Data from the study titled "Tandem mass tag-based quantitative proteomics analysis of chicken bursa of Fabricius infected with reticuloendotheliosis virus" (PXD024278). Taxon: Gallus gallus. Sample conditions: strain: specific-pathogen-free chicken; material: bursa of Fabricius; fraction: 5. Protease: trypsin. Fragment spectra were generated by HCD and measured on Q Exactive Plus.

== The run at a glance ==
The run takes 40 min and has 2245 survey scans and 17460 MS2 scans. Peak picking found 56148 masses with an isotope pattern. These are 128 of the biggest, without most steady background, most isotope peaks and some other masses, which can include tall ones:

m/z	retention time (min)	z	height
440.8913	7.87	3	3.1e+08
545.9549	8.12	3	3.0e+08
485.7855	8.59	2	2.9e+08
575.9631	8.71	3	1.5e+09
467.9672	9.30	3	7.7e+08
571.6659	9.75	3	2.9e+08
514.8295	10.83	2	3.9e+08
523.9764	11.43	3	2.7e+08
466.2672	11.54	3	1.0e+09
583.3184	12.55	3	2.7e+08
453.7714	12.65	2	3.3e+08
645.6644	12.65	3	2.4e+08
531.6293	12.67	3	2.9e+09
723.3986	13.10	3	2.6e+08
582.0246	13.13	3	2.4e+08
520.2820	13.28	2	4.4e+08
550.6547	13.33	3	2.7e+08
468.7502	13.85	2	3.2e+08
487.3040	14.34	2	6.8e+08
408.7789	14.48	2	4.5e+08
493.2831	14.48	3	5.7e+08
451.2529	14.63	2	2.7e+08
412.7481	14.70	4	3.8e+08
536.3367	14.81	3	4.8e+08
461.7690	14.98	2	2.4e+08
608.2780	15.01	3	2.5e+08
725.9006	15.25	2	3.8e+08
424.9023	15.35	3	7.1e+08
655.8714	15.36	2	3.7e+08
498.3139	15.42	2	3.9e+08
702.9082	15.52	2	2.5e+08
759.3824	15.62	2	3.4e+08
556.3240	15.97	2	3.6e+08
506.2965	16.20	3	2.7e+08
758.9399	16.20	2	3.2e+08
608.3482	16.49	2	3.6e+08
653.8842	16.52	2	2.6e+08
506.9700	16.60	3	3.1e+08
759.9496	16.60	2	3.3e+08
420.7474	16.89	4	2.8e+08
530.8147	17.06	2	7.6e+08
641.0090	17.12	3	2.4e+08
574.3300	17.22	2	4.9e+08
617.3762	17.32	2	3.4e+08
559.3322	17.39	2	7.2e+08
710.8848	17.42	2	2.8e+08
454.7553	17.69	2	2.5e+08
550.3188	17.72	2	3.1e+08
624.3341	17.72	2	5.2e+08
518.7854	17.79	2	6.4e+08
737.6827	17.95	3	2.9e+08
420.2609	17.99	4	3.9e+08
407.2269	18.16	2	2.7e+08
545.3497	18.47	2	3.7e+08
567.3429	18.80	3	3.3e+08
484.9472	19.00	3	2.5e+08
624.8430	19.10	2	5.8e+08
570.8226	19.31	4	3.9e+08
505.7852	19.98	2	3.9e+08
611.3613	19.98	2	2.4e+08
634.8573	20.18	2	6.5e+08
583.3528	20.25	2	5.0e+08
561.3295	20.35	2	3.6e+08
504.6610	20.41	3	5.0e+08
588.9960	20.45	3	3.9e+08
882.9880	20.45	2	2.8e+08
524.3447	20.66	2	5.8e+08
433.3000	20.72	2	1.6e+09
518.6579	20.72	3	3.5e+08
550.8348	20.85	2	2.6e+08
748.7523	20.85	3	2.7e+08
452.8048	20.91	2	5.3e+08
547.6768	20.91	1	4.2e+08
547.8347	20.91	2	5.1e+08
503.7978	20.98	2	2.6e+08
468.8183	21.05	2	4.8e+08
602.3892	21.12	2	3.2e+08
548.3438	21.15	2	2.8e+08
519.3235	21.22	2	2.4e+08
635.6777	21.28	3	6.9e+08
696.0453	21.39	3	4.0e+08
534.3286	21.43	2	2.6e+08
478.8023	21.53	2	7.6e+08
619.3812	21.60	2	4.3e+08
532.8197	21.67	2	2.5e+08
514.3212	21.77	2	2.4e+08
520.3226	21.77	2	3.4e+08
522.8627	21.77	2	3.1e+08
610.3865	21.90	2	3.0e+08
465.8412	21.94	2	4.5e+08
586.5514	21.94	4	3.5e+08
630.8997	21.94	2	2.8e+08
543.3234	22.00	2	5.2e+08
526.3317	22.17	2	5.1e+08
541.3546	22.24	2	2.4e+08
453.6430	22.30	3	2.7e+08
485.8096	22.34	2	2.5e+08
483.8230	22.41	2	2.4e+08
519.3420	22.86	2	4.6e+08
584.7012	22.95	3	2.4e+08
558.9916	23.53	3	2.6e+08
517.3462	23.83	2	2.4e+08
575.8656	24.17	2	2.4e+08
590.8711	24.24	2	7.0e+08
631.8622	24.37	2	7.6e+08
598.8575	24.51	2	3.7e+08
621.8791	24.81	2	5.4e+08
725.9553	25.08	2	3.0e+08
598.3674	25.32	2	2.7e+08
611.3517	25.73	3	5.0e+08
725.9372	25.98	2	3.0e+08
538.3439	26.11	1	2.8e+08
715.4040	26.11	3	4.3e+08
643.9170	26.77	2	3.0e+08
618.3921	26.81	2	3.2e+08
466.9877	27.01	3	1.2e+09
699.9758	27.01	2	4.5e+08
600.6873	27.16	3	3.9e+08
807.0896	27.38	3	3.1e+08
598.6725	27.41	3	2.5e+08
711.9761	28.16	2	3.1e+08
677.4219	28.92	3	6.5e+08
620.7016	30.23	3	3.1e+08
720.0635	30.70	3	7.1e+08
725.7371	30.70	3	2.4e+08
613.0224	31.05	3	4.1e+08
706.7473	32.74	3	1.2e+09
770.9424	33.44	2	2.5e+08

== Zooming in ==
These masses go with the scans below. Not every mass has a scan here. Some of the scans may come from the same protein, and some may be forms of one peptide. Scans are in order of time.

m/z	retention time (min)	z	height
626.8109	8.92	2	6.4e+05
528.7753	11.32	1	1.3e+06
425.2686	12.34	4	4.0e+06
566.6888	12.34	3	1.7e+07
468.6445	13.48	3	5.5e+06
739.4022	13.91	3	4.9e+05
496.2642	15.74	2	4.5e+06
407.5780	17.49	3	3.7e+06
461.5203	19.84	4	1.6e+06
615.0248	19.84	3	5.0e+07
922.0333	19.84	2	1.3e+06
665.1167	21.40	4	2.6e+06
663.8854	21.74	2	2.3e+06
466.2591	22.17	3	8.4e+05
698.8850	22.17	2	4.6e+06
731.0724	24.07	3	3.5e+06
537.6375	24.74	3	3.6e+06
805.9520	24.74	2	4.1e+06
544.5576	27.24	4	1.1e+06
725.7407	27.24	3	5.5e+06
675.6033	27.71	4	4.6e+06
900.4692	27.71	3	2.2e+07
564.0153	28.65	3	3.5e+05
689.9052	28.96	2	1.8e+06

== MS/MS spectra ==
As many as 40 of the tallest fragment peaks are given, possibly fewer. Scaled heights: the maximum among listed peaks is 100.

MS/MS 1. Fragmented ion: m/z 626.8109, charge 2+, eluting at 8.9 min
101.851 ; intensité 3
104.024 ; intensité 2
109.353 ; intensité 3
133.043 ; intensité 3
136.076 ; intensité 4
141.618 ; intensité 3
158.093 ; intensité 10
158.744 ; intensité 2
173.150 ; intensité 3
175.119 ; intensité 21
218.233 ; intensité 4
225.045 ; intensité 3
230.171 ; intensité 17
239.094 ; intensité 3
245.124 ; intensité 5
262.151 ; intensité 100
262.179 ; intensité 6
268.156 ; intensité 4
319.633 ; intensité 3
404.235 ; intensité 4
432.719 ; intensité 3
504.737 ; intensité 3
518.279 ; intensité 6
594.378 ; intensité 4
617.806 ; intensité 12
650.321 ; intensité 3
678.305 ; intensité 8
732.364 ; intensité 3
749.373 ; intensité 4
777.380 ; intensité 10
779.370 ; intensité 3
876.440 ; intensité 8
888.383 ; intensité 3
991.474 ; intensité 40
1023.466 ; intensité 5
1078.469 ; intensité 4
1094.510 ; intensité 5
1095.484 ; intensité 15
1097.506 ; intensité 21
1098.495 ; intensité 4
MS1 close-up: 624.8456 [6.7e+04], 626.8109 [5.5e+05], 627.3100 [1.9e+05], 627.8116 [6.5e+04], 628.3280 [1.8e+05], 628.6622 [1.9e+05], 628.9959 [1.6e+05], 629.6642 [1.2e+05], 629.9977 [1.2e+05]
Interpreted peaks:
133.043	immonium C(cam)
158.093	y1-NH3
175.119	y1
230.171	cleaved tag
245.124	y2-NH3
262.151	y2
404.235	b2
518.279	b3
617.806	prec-H2O 2+
678.305	b4
777.380	b5
876.440	b6
991.474	b7
Candidate peptides:
- [+229.1629]-SSNC[+57.0215]VVDSR, 0.99
Protein: Guanylate cyclase (NPR2, A0A8V0Y2W2)

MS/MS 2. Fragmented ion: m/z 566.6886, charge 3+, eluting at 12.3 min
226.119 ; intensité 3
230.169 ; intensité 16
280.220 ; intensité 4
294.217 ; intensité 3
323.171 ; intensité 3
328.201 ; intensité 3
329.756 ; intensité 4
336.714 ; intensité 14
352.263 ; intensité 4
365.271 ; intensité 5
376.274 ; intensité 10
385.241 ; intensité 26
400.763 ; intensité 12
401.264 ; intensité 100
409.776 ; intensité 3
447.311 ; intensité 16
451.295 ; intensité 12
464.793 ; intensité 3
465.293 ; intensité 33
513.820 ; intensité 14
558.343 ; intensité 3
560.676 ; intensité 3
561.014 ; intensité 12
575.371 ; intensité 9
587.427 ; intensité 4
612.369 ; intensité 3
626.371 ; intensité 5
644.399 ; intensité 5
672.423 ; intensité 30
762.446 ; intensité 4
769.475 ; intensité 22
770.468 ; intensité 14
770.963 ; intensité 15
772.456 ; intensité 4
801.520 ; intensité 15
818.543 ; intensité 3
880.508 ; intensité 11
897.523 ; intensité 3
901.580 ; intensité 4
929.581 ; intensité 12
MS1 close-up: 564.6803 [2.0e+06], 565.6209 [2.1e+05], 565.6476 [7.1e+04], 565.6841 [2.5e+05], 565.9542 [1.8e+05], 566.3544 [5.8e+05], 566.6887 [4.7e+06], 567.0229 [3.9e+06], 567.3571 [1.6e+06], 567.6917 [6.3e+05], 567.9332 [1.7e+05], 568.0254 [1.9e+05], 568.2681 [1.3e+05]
Interpreted peaks:
226.119	internal-QP
230.169	cleaved tag
294.217	b1 2+
323.171	internal-QPP
328.201	y4-NH3 2+
336.714	y4 2+
376.274	y1
385.241	y5 2+
401.264	b3 2+
447.311	y2
465.293	b4 2+
513.820	b5 2+
558.343	y3-NH3
561.014	prec-NH3 3+
575.371	y3
587.427	b1
626.371	b7 2+
672.423	y4
769.475	y5
801.520	b3
880.508	y6-NH3
901.580	a4
929.581	b4
Candidate peptides:
- [+229.1629]-K[+229.1629]VDQPPQAK[+229.1629], 0.99
Protein: Heat shock 70 kDa protein 4 (HSPA4, A0A1D5PPF8)

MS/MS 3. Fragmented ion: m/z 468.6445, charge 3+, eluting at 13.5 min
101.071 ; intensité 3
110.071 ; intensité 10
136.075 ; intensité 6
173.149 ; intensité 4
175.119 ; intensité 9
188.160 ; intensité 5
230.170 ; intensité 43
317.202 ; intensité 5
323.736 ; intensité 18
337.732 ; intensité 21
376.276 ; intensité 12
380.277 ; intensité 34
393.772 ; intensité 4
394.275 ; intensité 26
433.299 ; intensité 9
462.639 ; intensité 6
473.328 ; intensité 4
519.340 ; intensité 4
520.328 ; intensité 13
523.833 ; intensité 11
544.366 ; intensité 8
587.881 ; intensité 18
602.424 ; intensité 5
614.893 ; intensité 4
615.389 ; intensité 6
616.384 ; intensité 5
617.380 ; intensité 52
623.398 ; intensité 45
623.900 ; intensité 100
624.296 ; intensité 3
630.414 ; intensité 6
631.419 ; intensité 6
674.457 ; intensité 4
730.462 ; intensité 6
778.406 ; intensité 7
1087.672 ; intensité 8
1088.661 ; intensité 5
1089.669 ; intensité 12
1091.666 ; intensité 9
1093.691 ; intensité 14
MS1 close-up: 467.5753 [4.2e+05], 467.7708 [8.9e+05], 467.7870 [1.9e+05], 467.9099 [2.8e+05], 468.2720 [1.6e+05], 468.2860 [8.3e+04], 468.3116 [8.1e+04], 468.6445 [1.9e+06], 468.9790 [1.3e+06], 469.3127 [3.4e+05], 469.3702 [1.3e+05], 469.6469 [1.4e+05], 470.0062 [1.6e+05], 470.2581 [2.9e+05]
Interpreted peaks:
230.170	cleaved tag
317.202	b1
337.732	b2 2+
376.276	y1
394.275	b3 2+
433.299	y2
462.639	prec-H2O 3+
520.328	y3
544.366	y6 2+
617.380	y4
674.457	b2
730.462	y5
Candidate peptides:
- [+229.1629]-SK[+229.1629]LPSGK[+229.1629], 0.98
Protein: Cytoplasmic dynein 1 light intermediate chain 1 (DYNC1LI1, Q90828)

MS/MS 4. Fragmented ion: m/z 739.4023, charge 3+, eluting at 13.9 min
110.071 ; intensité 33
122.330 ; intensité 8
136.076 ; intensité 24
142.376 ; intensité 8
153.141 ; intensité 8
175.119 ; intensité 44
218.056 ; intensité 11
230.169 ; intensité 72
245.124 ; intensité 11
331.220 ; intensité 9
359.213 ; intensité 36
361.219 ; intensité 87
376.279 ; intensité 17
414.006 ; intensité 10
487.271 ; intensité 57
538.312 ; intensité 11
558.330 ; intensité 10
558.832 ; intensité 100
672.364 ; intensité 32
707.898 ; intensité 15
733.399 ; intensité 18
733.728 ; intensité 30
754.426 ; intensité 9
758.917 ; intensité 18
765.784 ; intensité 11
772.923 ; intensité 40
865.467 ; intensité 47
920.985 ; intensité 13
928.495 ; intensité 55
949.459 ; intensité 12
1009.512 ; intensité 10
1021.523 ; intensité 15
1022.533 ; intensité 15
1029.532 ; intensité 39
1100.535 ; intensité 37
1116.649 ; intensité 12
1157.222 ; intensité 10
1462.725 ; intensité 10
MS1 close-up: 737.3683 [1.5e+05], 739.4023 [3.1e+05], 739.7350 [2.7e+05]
Interpreted peaks:
175.119	y1
230.169	cleaved tag
245.124	y2-NH3
331.220	a1
359.213	b1
361.219	y3
487.271	b2
558.832	y8 2+
672.364	y6
733.399	prec-H2O 3+
733.728	prec-NH3 3+
754.426	b5
772.923	b11 2+
865.467	y15 2+
920.985	y16-NH3 2+
928.495	b14 2+
1100.535	b9
1116.649	y8
Candidate peptides:
- [+229.1629]-Q[+0.9840]QPVAGSSDSK[+229.1629]PVDVSR, 0.85
Protein: Aminoacyl tRNA synthetase complex interacting multifunctional protein 1 (AIMP1, A0A8V0XU23)

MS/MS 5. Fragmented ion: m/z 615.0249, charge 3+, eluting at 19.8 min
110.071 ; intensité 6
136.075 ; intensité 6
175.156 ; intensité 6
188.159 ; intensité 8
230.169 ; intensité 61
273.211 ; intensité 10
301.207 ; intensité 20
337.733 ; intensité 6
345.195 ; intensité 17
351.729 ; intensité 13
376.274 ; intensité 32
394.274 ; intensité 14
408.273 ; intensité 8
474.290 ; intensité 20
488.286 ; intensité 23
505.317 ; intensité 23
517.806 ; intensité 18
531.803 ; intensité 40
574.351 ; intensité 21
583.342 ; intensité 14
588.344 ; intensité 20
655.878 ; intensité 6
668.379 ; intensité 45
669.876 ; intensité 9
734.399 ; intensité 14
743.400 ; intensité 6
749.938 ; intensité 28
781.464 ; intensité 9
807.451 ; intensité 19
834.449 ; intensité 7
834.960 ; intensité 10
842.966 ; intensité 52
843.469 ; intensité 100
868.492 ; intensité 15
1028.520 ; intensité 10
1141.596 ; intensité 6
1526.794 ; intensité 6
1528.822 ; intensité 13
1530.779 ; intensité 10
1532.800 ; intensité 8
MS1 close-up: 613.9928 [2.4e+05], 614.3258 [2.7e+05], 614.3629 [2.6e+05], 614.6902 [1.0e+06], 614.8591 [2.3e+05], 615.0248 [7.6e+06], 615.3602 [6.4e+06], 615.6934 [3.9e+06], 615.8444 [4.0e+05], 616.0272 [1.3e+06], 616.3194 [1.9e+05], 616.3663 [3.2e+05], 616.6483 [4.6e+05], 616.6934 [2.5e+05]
Interpreted peaks:
136.075	immonium Y
230.169	cleaved tag
345.195	b1
351.729	b2 2+
376.274	y1
408.273	b3 2+
488.286	b4 2+
505.317	y2
531.803	b5 2+
588.344	b6 2+
668.379	y3
669.876	b7 2+
734.399	b8 2+
749.938	y8 2+
781.464	y4
868.492	y5
1028.520	y6
1141.596	y7
Candidate peptides:
- [+229.1629]-DK[+229.1629]LC[+57.0215]SIYEK[+229.1629], 0.99
Protein: Heat shock 70 kDa protein 4 (HSPA4, A0A1D5PPF8)

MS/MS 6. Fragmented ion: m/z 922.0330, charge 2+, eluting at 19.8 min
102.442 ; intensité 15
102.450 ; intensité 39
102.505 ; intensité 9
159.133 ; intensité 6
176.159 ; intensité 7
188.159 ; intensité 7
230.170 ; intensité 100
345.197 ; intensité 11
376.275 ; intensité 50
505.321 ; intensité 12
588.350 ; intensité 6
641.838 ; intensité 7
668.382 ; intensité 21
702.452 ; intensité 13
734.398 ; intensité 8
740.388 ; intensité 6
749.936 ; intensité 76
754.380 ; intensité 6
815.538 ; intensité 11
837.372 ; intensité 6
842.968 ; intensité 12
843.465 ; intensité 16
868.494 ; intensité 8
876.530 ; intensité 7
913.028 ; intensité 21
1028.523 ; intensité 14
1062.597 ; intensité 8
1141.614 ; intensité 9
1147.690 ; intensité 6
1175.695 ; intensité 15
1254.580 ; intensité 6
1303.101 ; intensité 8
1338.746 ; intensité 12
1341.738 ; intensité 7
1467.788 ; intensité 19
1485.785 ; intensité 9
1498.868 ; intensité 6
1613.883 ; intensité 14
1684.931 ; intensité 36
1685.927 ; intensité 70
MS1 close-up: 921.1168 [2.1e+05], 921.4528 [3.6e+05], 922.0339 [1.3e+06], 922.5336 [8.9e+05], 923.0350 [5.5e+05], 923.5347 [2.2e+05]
The same neutral mass as scan 5, at another charge and at about the same time. Shared peaks include scan 5's b8 2+, y1, y2, y3, y5, y6, y7 and y8 2+.
Interpreted peaks:
230.170	cleaved tag
345.197	b1
376.275	y1
505.321	y2
588.350	b6 2+
668.382	y3
702.452	b2
734.398	b8 2+
749.936	y8 2+
815.538	b3
868.494	y5
913.028	prec-H2O 2+
1028.523	y6
1062.597	b5
1141.614	y7
1147.690	a6
1175.695	b6
1338.746	b7
1467.788	b8
1498.868	y8
Candidate peptides:
- [+229.1629]-DK[+229.1629]LC[+57.0215]SIYEK[+229.1629], 0.99
Protein: Heat shock 70 kDa protein 4 (HSPA4, A0A1D5PPF8)

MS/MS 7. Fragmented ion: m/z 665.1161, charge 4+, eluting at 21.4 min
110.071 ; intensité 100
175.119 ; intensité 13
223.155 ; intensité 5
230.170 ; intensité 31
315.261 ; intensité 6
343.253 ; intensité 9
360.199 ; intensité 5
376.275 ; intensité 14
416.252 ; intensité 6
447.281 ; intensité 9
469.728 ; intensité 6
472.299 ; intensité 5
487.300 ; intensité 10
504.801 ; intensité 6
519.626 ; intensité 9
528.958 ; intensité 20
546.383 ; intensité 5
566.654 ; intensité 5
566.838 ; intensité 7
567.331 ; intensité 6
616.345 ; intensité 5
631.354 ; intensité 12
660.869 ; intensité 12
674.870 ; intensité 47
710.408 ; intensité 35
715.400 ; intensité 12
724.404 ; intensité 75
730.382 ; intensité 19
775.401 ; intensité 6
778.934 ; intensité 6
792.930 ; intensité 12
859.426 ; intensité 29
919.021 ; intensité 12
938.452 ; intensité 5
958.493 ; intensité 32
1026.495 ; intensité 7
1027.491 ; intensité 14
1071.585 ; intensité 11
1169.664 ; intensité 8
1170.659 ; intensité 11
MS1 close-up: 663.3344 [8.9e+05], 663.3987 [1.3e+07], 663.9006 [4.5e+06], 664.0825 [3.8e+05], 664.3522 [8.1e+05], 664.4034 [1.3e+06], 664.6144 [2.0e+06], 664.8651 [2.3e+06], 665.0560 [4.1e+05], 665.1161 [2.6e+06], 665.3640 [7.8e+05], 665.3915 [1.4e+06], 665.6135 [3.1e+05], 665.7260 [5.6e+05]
Interpreted peaks:
110.071	immonium H
175.119	y1
230.170	cleaved tag
315.261	a1
343.253	b1
472.299	b2
487.300	y4
528.958	b10 3+
566.654	b11 3+
566.838	b6 2+
616.345	y5
631.354	b7 2+
674.870	b8 2+
715.400	b9-H2O 2+
724.404	b9 2+
730.382	y6
775.401	b5
792.930	b10 2+
859.426	y7
958.493	y8
1071.585	y9
Candidate peptides:
- [+229.1629]-LETSDK[+229.1629]ESVHLVENEIQAR via the M+2 peak, 0.99
Protein: Golgi SNAP receptor complex member 2 (GOSR2, A0A8V1AC45)

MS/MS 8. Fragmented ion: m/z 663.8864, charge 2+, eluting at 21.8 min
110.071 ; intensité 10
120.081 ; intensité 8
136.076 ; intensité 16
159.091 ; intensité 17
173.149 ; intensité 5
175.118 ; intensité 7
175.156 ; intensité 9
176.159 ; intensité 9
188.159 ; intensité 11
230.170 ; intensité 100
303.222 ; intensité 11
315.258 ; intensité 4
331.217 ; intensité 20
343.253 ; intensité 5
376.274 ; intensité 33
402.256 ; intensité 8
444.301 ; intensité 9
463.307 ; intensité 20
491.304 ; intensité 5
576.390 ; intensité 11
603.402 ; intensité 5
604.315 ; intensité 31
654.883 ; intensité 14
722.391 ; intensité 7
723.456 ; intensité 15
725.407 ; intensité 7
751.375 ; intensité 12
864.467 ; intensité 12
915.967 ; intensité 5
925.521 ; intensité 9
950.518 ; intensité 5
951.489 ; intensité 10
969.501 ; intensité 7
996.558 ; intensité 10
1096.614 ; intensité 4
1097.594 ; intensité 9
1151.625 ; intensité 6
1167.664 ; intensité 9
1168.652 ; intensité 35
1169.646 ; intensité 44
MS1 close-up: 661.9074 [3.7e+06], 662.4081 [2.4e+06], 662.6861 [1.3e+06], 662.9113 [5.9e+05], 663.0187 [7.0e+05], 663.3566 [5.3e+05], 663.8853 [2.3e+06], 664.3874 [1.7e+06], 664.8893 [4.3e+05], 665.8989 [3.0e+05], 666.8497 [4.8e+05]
Interpreted peaks:
120.081	immonium F
230.170	cleaved tag
303.222	a1
331.217	b1
376.274	y1
402.256	b2
463.307	y2
576.390	y3
604.315	b4
654.883	prec-H2O 2+
723.456	y4
751.375	b5
864.467	b6
925.521	y6
951.489	b7
996.558	y7
Candidate peptides:
- [+229.1629]-TASDFLSK[+229.1629], 0.80
- [+229.1629]-TASDFISK[+229.1629], 0.20
These differ only by I and L, which have the same mass.
Protein: Peroxisomal targeting signal 1 receptor (PEX5, Q5ZMQ9)

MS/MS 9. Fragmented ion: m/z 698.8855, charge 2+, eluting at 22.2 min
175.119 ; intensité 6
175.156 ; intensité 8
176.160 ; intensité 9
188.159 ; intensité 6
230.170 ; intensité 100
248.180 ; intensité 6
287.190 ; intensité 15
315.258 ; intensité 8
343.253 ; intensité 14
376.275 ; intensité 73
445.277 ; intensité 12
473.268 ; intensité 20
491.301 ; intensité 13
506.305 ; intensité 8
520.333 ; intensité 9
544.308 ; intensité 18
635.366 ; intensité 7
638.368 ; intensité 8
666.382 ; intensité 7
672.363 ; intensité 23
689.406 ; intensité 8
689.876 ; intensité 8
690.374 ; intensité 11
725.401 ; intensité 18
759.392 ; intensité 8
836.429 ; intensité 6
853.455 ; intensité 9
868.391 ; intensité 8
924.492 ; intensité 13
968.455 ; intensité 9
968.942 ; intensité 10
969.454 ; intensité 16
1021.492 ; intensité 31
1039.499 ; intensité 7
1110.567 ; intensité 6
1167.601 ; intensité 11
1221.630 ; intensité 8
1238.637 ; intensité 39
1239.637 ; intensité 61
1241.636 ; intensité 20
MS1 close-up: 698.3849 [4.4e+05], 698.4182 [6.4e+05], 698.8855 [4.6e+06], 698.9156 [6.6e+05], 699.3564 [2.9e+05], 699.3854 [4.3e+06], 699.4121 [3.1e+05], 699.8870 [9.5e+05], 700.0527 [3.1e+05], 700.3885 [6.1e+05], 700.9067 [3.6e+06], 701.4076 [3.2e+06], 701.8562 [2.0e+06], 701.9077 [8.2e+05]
Interpreted peaks:
230.170	cleaved tag
287.190	b1
376.275	y1
445.277	a2
473.268	b2
491.301	y2
544.308	b3
638.368	y3
672.363	b4
689.876	prec-H2O 2+
690.374	prec-NH3 2+
725.401	y4
759.392	b5
836.429	y5-NH3
853.455	y5
924.492	y6
1021.492	b7
1110.567	y7
Candidate peptides:
- [+229.1629]-GWAQSFDK[+229.1629], 0.99
Protein: Regulator of G-protein signaling 20 (RGS19, A0A8V0ZMA8)

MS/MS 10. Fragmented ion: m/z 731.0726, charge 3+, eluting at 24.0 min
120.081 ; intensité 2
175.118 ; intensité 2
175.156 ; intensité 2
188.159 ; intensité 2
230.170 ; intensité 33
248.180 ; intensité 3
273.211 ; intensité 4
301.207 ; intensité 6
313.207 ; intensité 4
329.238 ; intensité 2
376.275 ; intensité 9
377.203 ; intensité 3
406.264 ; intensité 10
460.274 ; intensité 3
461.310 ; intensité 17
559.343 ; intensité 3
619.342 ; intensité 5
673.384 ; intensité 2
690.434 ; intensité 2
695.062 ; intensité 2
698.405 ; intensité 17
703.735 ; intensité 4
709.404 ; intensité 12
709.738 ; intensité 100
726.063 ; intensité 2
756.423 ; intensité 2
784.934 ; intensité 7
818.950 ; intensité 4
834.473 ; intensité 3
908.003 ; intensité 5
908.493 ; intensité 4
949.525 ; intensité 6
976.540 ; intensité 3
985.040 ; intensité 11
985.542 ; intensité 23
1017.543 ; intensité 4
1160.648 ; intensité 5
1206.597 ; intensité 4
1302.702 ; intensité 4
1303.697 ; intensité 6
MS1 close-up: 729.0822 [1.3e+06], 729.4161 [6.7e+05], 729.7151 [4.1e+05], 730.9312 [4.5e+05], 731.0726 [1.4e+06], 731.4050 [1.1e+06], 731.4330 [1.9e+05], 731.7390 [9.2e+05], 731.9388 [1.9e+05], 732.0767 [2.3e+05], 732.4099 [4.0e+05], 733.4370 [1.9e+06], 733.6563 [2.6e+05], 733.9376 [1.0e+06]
Interpreted peaks:
120.081	immonium F
230.170	cleaved tag
376.275	y1
377.203	b1
460.274	b2-CH4SO
461.310	y4 2+
559.343	b3-CH4SO
619.342	y6-NH3 2+
673.384	b5-CH4SO
709.738	prec-CH4SO 3+
756.423	y9 2+
784.934	y10 2+
834.473	y11 2+
908.003	y12 2+
1206.597	b9-CH4SO
Candidate peptides:
- [+229.1629]-M[+15.9949]FVGGLSW[+31.9898]DTSK[+229.1629]K[+229.1629], 0.80
Protein: Heterogeneous nuclear ribonucleoprotein A/B (HNRNPAB, A0A8V0YRG0), if the peptide is right

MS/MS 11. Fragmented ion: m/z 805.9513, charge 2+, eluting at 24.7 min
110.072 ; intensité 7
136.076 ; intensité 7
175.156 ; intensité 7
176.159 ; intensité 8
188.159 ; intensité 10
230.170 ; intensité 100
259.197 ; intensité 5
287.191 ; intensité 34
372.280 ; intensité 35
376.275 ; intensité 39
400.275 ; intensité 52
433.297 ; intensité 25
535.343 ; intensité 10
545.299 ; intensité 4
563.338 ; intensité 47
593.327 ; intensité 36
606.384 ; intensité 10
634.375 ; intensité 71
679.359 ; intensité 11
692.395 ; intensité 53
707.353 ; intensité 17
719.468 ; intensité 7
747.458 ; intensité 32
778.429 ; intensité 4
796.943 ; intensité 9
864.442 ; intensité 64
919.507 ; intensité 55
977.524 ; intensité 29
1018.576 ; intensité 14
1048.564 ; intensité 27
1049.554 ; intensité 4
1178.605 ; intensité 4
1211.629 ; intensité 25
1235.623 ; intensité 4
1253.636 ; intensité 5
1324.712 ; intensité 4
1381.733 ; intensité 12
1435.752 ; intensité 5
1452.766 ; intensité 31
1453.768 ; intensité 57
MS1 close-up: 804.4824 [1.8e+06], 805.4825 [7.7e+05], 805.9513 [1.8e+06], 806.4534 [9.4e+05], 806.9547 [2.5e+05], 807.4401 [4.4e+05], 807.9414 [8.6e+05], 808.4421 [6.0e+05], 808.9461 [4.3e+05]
Interpreted peaks:
136.076	immonium Y
230.170	cleaved tag
259.197	a1
287.191	b1
372.280	a2
376.275	y1
400.275	b2
433.297	y2
535.343	a3
563.338	b3
593.327	y3
606.384	a4
634.375	b4
692.395	y4
719.468	a5
747.458	b5
796.943	prec-H2O 2+
864.442	y6
919.507	b7
977.524	y7
1018.576	b8
1048.564	y8
1178.605	b9
1211.629	y9
1235.623	b10
1324.712	y10
Candidate peptides:
- [+229.1629]-GIYAIGDVC[+57.0215]GK[+229.1629], 0.99
Protein: Glutathione reductase (GSR, A0A8V0Y3H0)

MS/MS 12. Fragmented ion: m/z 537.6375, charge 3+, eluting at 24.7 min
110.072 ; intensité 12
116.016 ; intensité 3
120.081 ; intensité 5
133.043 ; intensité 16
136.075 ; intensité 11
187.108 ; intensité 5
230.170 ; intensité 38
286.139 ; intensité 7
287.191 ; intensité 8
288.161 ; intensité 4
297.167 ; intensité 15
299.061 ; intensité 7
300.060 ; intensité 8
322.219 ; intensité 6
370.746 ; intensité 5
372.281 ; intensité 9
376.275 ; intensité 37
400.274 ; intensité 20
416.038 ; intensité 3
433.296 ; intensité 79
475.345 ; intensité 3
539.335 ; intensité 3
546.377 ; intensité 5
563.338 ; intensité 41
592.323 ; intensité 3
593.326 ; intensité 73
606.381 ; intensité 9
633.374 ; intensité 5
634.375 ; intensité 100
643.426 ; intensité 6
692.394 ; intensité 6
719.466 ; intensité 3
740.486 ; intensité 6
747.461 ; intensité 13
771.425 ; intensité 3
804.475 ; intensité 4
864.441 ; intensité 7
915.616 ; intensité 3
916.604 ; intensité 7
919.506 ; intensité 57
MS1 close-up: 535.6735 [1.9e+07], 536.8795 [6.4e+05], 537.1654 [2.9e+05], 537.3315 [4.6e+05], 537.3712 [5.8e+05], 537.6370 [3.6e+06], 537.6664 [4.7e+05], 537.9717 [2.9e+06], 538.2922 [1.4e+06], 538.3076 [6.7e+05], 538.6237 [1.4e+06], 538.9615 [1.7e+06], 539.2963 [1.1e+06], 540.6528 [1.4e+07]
Same neutral mass as scan 11, at another charge and at about the same time. Recurring here: that scan's b4, b5, b7, y1, y2, y3, y4 and y6.
Interpreted peaks:
133.043	immonium C(cam)
136.075	immonium Y
230.170	cleaved tag
286.139	internal-IGD
287.191	b1
297.167	y3 2+
372.281	a2
376.275	y1
400.274	b2
433.296	y2
563.338	b3
593.326	y3
606.381	a4
634.375	b4
692.394	y4
719.466	a5
747.461	b5
804.475	b6
864.441	y6
919.506	b7
Candidate peptides:
- [+229.1629]-GIYAIGDVC[+57.0215]GK[+229.1629], 0.99
Protein: Glutathione reductase (GSR, A0A8V0Y3H0)

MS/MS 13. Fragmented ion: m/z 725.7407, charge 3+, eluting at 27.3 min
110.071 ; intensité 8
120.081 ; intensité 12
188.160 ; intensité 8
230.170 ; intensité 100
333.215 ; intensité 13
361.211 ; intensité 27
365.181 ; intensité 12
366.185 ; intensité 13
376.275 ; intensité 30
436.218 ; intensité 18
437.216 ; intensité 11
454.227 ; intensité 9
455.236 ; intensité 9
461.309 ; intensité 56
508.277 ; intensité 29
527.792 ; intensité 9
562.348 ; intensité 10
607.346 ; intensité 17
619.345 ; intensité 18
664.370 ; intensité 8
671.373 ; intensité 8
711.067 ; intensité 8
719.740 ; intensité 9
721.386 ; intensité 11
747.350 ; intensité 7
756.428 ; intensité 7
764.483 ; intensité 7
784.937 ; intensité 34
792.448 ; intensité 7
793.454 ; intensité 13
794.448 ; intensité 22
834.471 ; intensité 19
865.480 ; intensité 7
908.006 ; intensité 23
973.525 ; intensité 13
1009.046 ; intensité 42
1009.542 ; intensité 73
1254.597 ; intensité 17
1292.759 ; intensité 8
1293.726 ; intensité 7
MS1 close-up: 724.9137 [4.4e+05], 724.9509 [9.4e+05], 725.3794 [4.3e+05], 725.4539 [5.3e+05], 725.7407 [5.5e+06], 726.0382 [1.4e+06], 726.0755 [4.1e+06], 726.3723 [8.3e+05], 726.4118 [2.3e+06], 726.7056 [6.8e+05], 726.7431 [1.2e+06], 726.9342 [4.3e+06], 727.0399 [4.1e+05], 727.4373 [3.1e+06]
Interpreted peaks:
120.081	immonium F
230.170	cleaved tag
333.215	a1
361.211	b1
376.275	y1
461.309	y4 2+
508.277	b2
607.346	b3
619.345	y6-NH3 2+
664.370	b4
671.373	y7 2+
719.740	prec-H2O 3+
721.386	b5
756.428	y9 2+
784.937	y10 2+
834.471	b6
908.006	y12 2+
1254.597	b9
Candidate peptides:
- [+229.1629]-MFVGGLSW[+31.9898]DTSK[+229.1629]K[+229.1629], 0.85
Protein: Heterogeneous nuclear ribonucleoprotein A/B (HNRNPAB, A0A8V0YRG0)

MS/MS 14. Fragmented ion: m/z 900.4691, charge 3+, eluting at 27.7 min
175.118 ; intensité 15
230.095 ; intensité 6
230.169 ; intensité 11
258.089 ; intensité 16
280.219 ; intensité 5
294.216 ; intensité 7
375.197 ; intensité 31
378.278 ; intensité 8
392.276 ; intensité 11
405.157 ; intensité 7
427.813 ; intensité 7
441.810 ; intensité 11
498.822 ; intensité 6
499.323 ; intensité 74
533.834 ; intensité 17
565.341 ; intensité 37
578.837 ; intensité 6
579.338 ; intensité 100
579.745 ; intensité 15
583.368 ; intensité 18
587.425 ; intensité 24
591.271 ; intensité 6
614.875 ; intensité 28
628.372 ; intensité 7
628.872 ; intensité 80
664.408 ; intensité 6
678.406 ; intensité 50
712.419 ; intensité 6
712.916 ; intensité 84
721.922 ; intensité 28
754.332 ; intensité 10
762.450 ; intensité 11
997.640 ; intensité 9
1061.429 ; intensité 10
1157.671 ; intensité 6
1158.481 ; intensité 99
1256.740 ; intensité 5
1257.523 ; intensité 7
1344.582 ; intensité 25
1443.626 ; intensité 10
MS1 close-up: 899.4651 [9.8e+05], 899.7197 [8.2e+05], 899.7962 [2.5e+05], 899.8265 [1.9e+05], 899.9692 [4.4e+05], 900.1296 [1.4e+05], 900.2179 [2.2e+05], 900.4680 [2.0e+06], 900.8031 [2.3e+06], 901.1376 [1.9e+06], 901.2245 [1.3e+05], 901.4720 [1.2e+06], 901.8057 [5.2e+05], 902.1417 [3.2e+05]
Interpreted peaks:
175.118	y1
230.095	internal-PC[+57.0215]-CO
230.169	cleaved tag
258.089	internal-PC[+57.0215]
294.216	b1 2+
375.197	y3
392.276	b3 2+
405.157	internal-PC[+57.0215]F
441.810	b4 2+
499.323	b5 2+
579.338	b6 2+
579.745	y9 2+
587.425	b1
591.271	y5
628.872	b7 2+
678.406	b8 2+
712.916	b9-H2O 2+
721.922	b9 2+
754.332	y6
762.450	b10-H2O 2+
997.640	b5
1061.429	y8
1157.671	b6
1158.481	y9
1256.740	b7
1344.582	y11
Candidate peptides:
- [+229.1629]-K[+229.1629]PVVDC[+57.0215]VVSVPC[+57.0215]FYTDAER, 0.99
Protein: Heat shock 70 kDa protein 4 (HSPA4, A0A1D5PPF8)

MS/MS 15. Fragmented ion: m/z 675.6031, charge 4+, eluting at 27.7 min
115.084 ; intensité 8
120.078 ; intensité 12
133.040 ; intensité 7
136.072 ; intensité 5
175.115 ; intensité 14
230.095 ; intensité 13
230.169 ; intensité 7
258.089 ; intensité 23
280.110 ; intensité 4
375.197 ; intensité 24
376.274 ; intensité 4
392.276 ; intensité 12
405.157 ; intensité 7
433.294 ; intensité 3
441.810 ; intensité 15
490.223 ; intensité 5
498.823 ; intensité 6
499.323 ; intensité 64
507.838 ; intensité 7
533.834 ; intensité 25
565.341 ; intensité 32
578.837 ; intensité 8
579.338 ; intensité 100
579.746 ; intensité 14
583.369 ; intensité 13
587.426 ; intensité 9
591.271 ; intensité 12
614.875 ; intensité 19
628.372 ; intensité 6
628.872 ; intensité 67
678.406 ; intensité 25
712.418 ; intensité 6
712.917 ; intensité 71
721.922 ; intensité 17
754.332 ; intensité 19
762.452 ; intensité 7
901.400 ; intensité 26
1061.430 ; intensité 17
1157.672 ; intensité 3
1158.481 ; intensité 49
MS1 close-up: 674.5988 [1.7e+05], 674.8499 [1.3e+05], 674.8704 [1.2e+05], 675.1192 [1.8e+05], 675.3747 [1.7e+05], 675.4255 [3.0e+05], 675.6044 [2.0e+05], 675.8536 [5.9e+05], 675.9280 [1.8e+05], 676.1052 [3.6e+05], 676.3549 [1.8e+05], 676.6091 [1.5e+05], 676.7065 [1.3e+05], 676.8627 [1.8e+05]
The same neutral mass as scan 14, in a different charge state and at about the same time. Shared peaks include that scan's b8 2+, b9 2+, y3, y5, y6, y8, y9 and y9 2+.
Interpreted peaks:
230.095	internal-PC[+57.0215]-CO
230.169	cleaved tag
258.089	internal-PC[+57.0215]
375.197	y3
392.276	b3 2+
405.157	internal-PC[+57.0215]F
433.294	b4-NH3 2+
441.810	b4 2+
490.223	y4
499.323	b5 2+
579.338	b6 2+
579.746	y9 2+
587.426	b1
591.271	y5
628.872	b7 2+
678.406	b8 2+
712.917	b9-H2O 2+
721.922	b9 2+
754.332	y6
762.452	b10-H2O 2+
901.400	y7
1061.430	y8
1157.672	b6
1158.481	y9
Candidate peptides:
- [+229.1629]-K[+229.1629]PVVDC[+57.0215]VVSVPC[+57.0215]FYTDAER, 0.99
Protein: Heat shock 70 kDa protein 4 (HSPA4, A0A1D5PPF8)

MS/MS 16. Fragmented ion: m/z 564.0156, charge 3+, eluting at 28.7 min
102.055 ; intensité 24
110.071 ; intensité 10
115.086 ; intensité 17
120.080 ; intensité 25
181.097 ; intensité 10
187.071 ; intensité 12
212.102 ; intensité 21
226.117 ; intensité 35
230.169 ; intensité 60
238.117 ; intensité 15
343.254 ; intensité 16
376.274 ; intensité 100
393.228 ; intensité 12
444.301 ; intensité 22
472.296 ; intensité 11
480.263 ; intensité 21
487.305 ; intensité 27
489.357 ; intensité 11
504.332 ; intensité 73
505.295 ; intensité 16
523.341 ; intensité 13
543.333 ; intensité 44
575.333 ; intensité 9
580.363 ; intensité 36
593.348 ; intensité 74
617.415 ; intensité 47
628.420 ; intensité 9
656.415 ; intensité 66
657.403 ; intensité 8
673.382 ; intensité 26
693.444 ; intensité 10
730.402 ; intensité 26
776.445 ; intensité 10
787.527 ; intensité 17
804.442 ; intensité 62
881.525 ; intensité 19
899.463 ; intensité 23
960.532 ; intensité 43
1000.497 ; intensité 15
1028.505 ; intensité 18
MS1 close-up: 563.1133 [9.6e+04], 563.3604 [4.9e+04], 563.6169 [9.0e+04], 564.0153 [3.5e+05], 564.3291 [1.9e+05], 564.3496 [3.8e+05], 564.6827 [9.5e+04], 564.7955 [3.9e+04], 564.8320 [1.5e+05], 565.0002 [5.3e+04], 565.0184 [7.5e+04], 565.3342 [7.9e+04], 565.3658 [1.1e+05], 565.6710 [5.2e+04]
Interpreted peaks:
212.102	internal-PN
230.169	cleaved tag
376.274	y1
393.228	b1
480.263	b2
487.305	y2-NH3
504.332	y2
575.333	b3-H2O
593.348	b3
617.415	y3
776.445	a5
787.527	y5
804.442	b5
960.532	b7
Candidate peptides:
- [+229.1629]-YSLPNVGIIQK[+229.1629], 0.99
Protein: WD repeat-containing protein 35 (WDR35, E1C3E9)

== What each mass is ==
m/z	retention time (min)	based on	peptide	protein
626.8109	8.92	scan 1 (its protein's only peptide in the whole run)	[+229.1629]-SSNC[+57.0215]VVDSR	NPR2 (rests on one peptide)
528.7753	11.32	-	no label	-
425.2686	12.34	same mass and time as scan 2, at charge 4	[+229.1629]-K[+229.1629]VDQPPQAK[+229.1629]	HSPA4
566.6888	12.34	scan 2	[+229.1629]-K[+229.1629]VDQPPQAK[+229.1629]	HSPA4
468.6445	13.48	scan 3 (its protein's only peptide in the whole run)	[+229.1629]-SK[+229.1629]LPSGK[+229.1629]	DYNC1LI1 (rests on one peptide)
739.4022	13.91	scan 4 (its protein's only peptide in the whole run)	[+229.1629]-Q[+0.9840]QPVAGSSDSK[+229.1629]PVDVSR	AIMP1 (rests on one peptide)
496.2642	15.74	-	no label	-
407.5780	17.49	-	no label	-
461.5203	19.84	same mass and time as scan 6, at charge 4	[+229.1629]-DK[+229.1629]LC[+57.0215]SIYEK[+229.1629]	HSPA4
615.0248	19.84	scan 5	[+229.1629]-DK[+229.1629]LC[+57.0215]SIYEK[+229.1629]	HSPA4
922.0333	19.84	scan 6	[+229.1629]-DK[+229.1629]LC[+57.0215]SIYEK[+229.1629]	HSPA4
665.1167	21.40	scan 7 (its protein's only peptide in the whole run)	[+229.1629]-LETSDK[+229.1629]ESVHLVENEIQAR via the M+2 peak	GOSR2 (rests on one peptide)
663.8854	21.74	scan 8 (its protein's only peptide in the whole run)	[+229.1629]-TASDFLSK[+229.1629] (I or L uncertain)	PEX5 (rests on one peptide)
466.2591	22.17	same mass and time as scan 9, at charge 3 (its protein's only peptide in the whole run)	[+229.1629]-GWAQSFDK[+229.1629]	RGS19 (rests on one peptide)
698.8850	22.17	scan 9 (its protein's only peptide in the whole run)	[+229.1629]-GWAQSFDK[+229.1629]	RGS19 (rests on one peptide)
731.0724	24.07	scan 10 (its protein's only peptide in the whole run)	[+229.1629]-M[+15.9949]FVGGLSW[+31.9898]DTSK[+229.1629]K[+229.1629] (uncertain)	HNRNPAB, if the peptide is right (rests on one peptide)
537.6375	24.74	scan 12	[+229.1629]-GIYAIGDVC[+57.0215]GK[+229.1629]	GSR
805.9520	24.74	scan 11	[+229.1629]-GIYAIGDVC[+57.0215]GK[+229.1629]	GSR
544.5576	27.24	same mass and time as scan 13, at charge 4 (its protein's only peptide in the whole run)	[+229.1629]-MFVGGLSW[+31.9898]DTSK[+229.1629]K[+229.1629]	HNRNPAB (rests on one peptide)
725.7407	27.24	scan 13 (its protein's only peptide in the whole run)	[+229.1629]-MFVGGLSW[+31.9898]DTSK[+229.1629]K[+229.1629]	HNRNPAB (rests on one peptide)
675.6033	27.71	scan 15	[+229.1629]-K[+229.1629]PVVDC[+57.0215]VVSVPC[+57.0215]FYTDAER	HSPA4
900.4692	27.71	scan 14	[+229.1629]-K[+229.1629]PVVDC[+57.0215]VVSVPC[+57.0215]FYTDAER	HSPA4
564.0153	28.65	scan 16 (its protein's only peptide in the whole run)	[+229.1629]-YSLPNVGIIQK[+229.1629]	WDR35 (rests on one peptide)
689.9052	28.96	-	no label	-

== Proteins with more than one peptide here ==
- Scans 2, 5, 6, 14 and 15: 3 peptides of Heat shock 70 kDa protein 4 (HSPA4, A0A1D5PPF8). These scans cover residues 135-153, 560-568 and 630-638 of its 840 residues.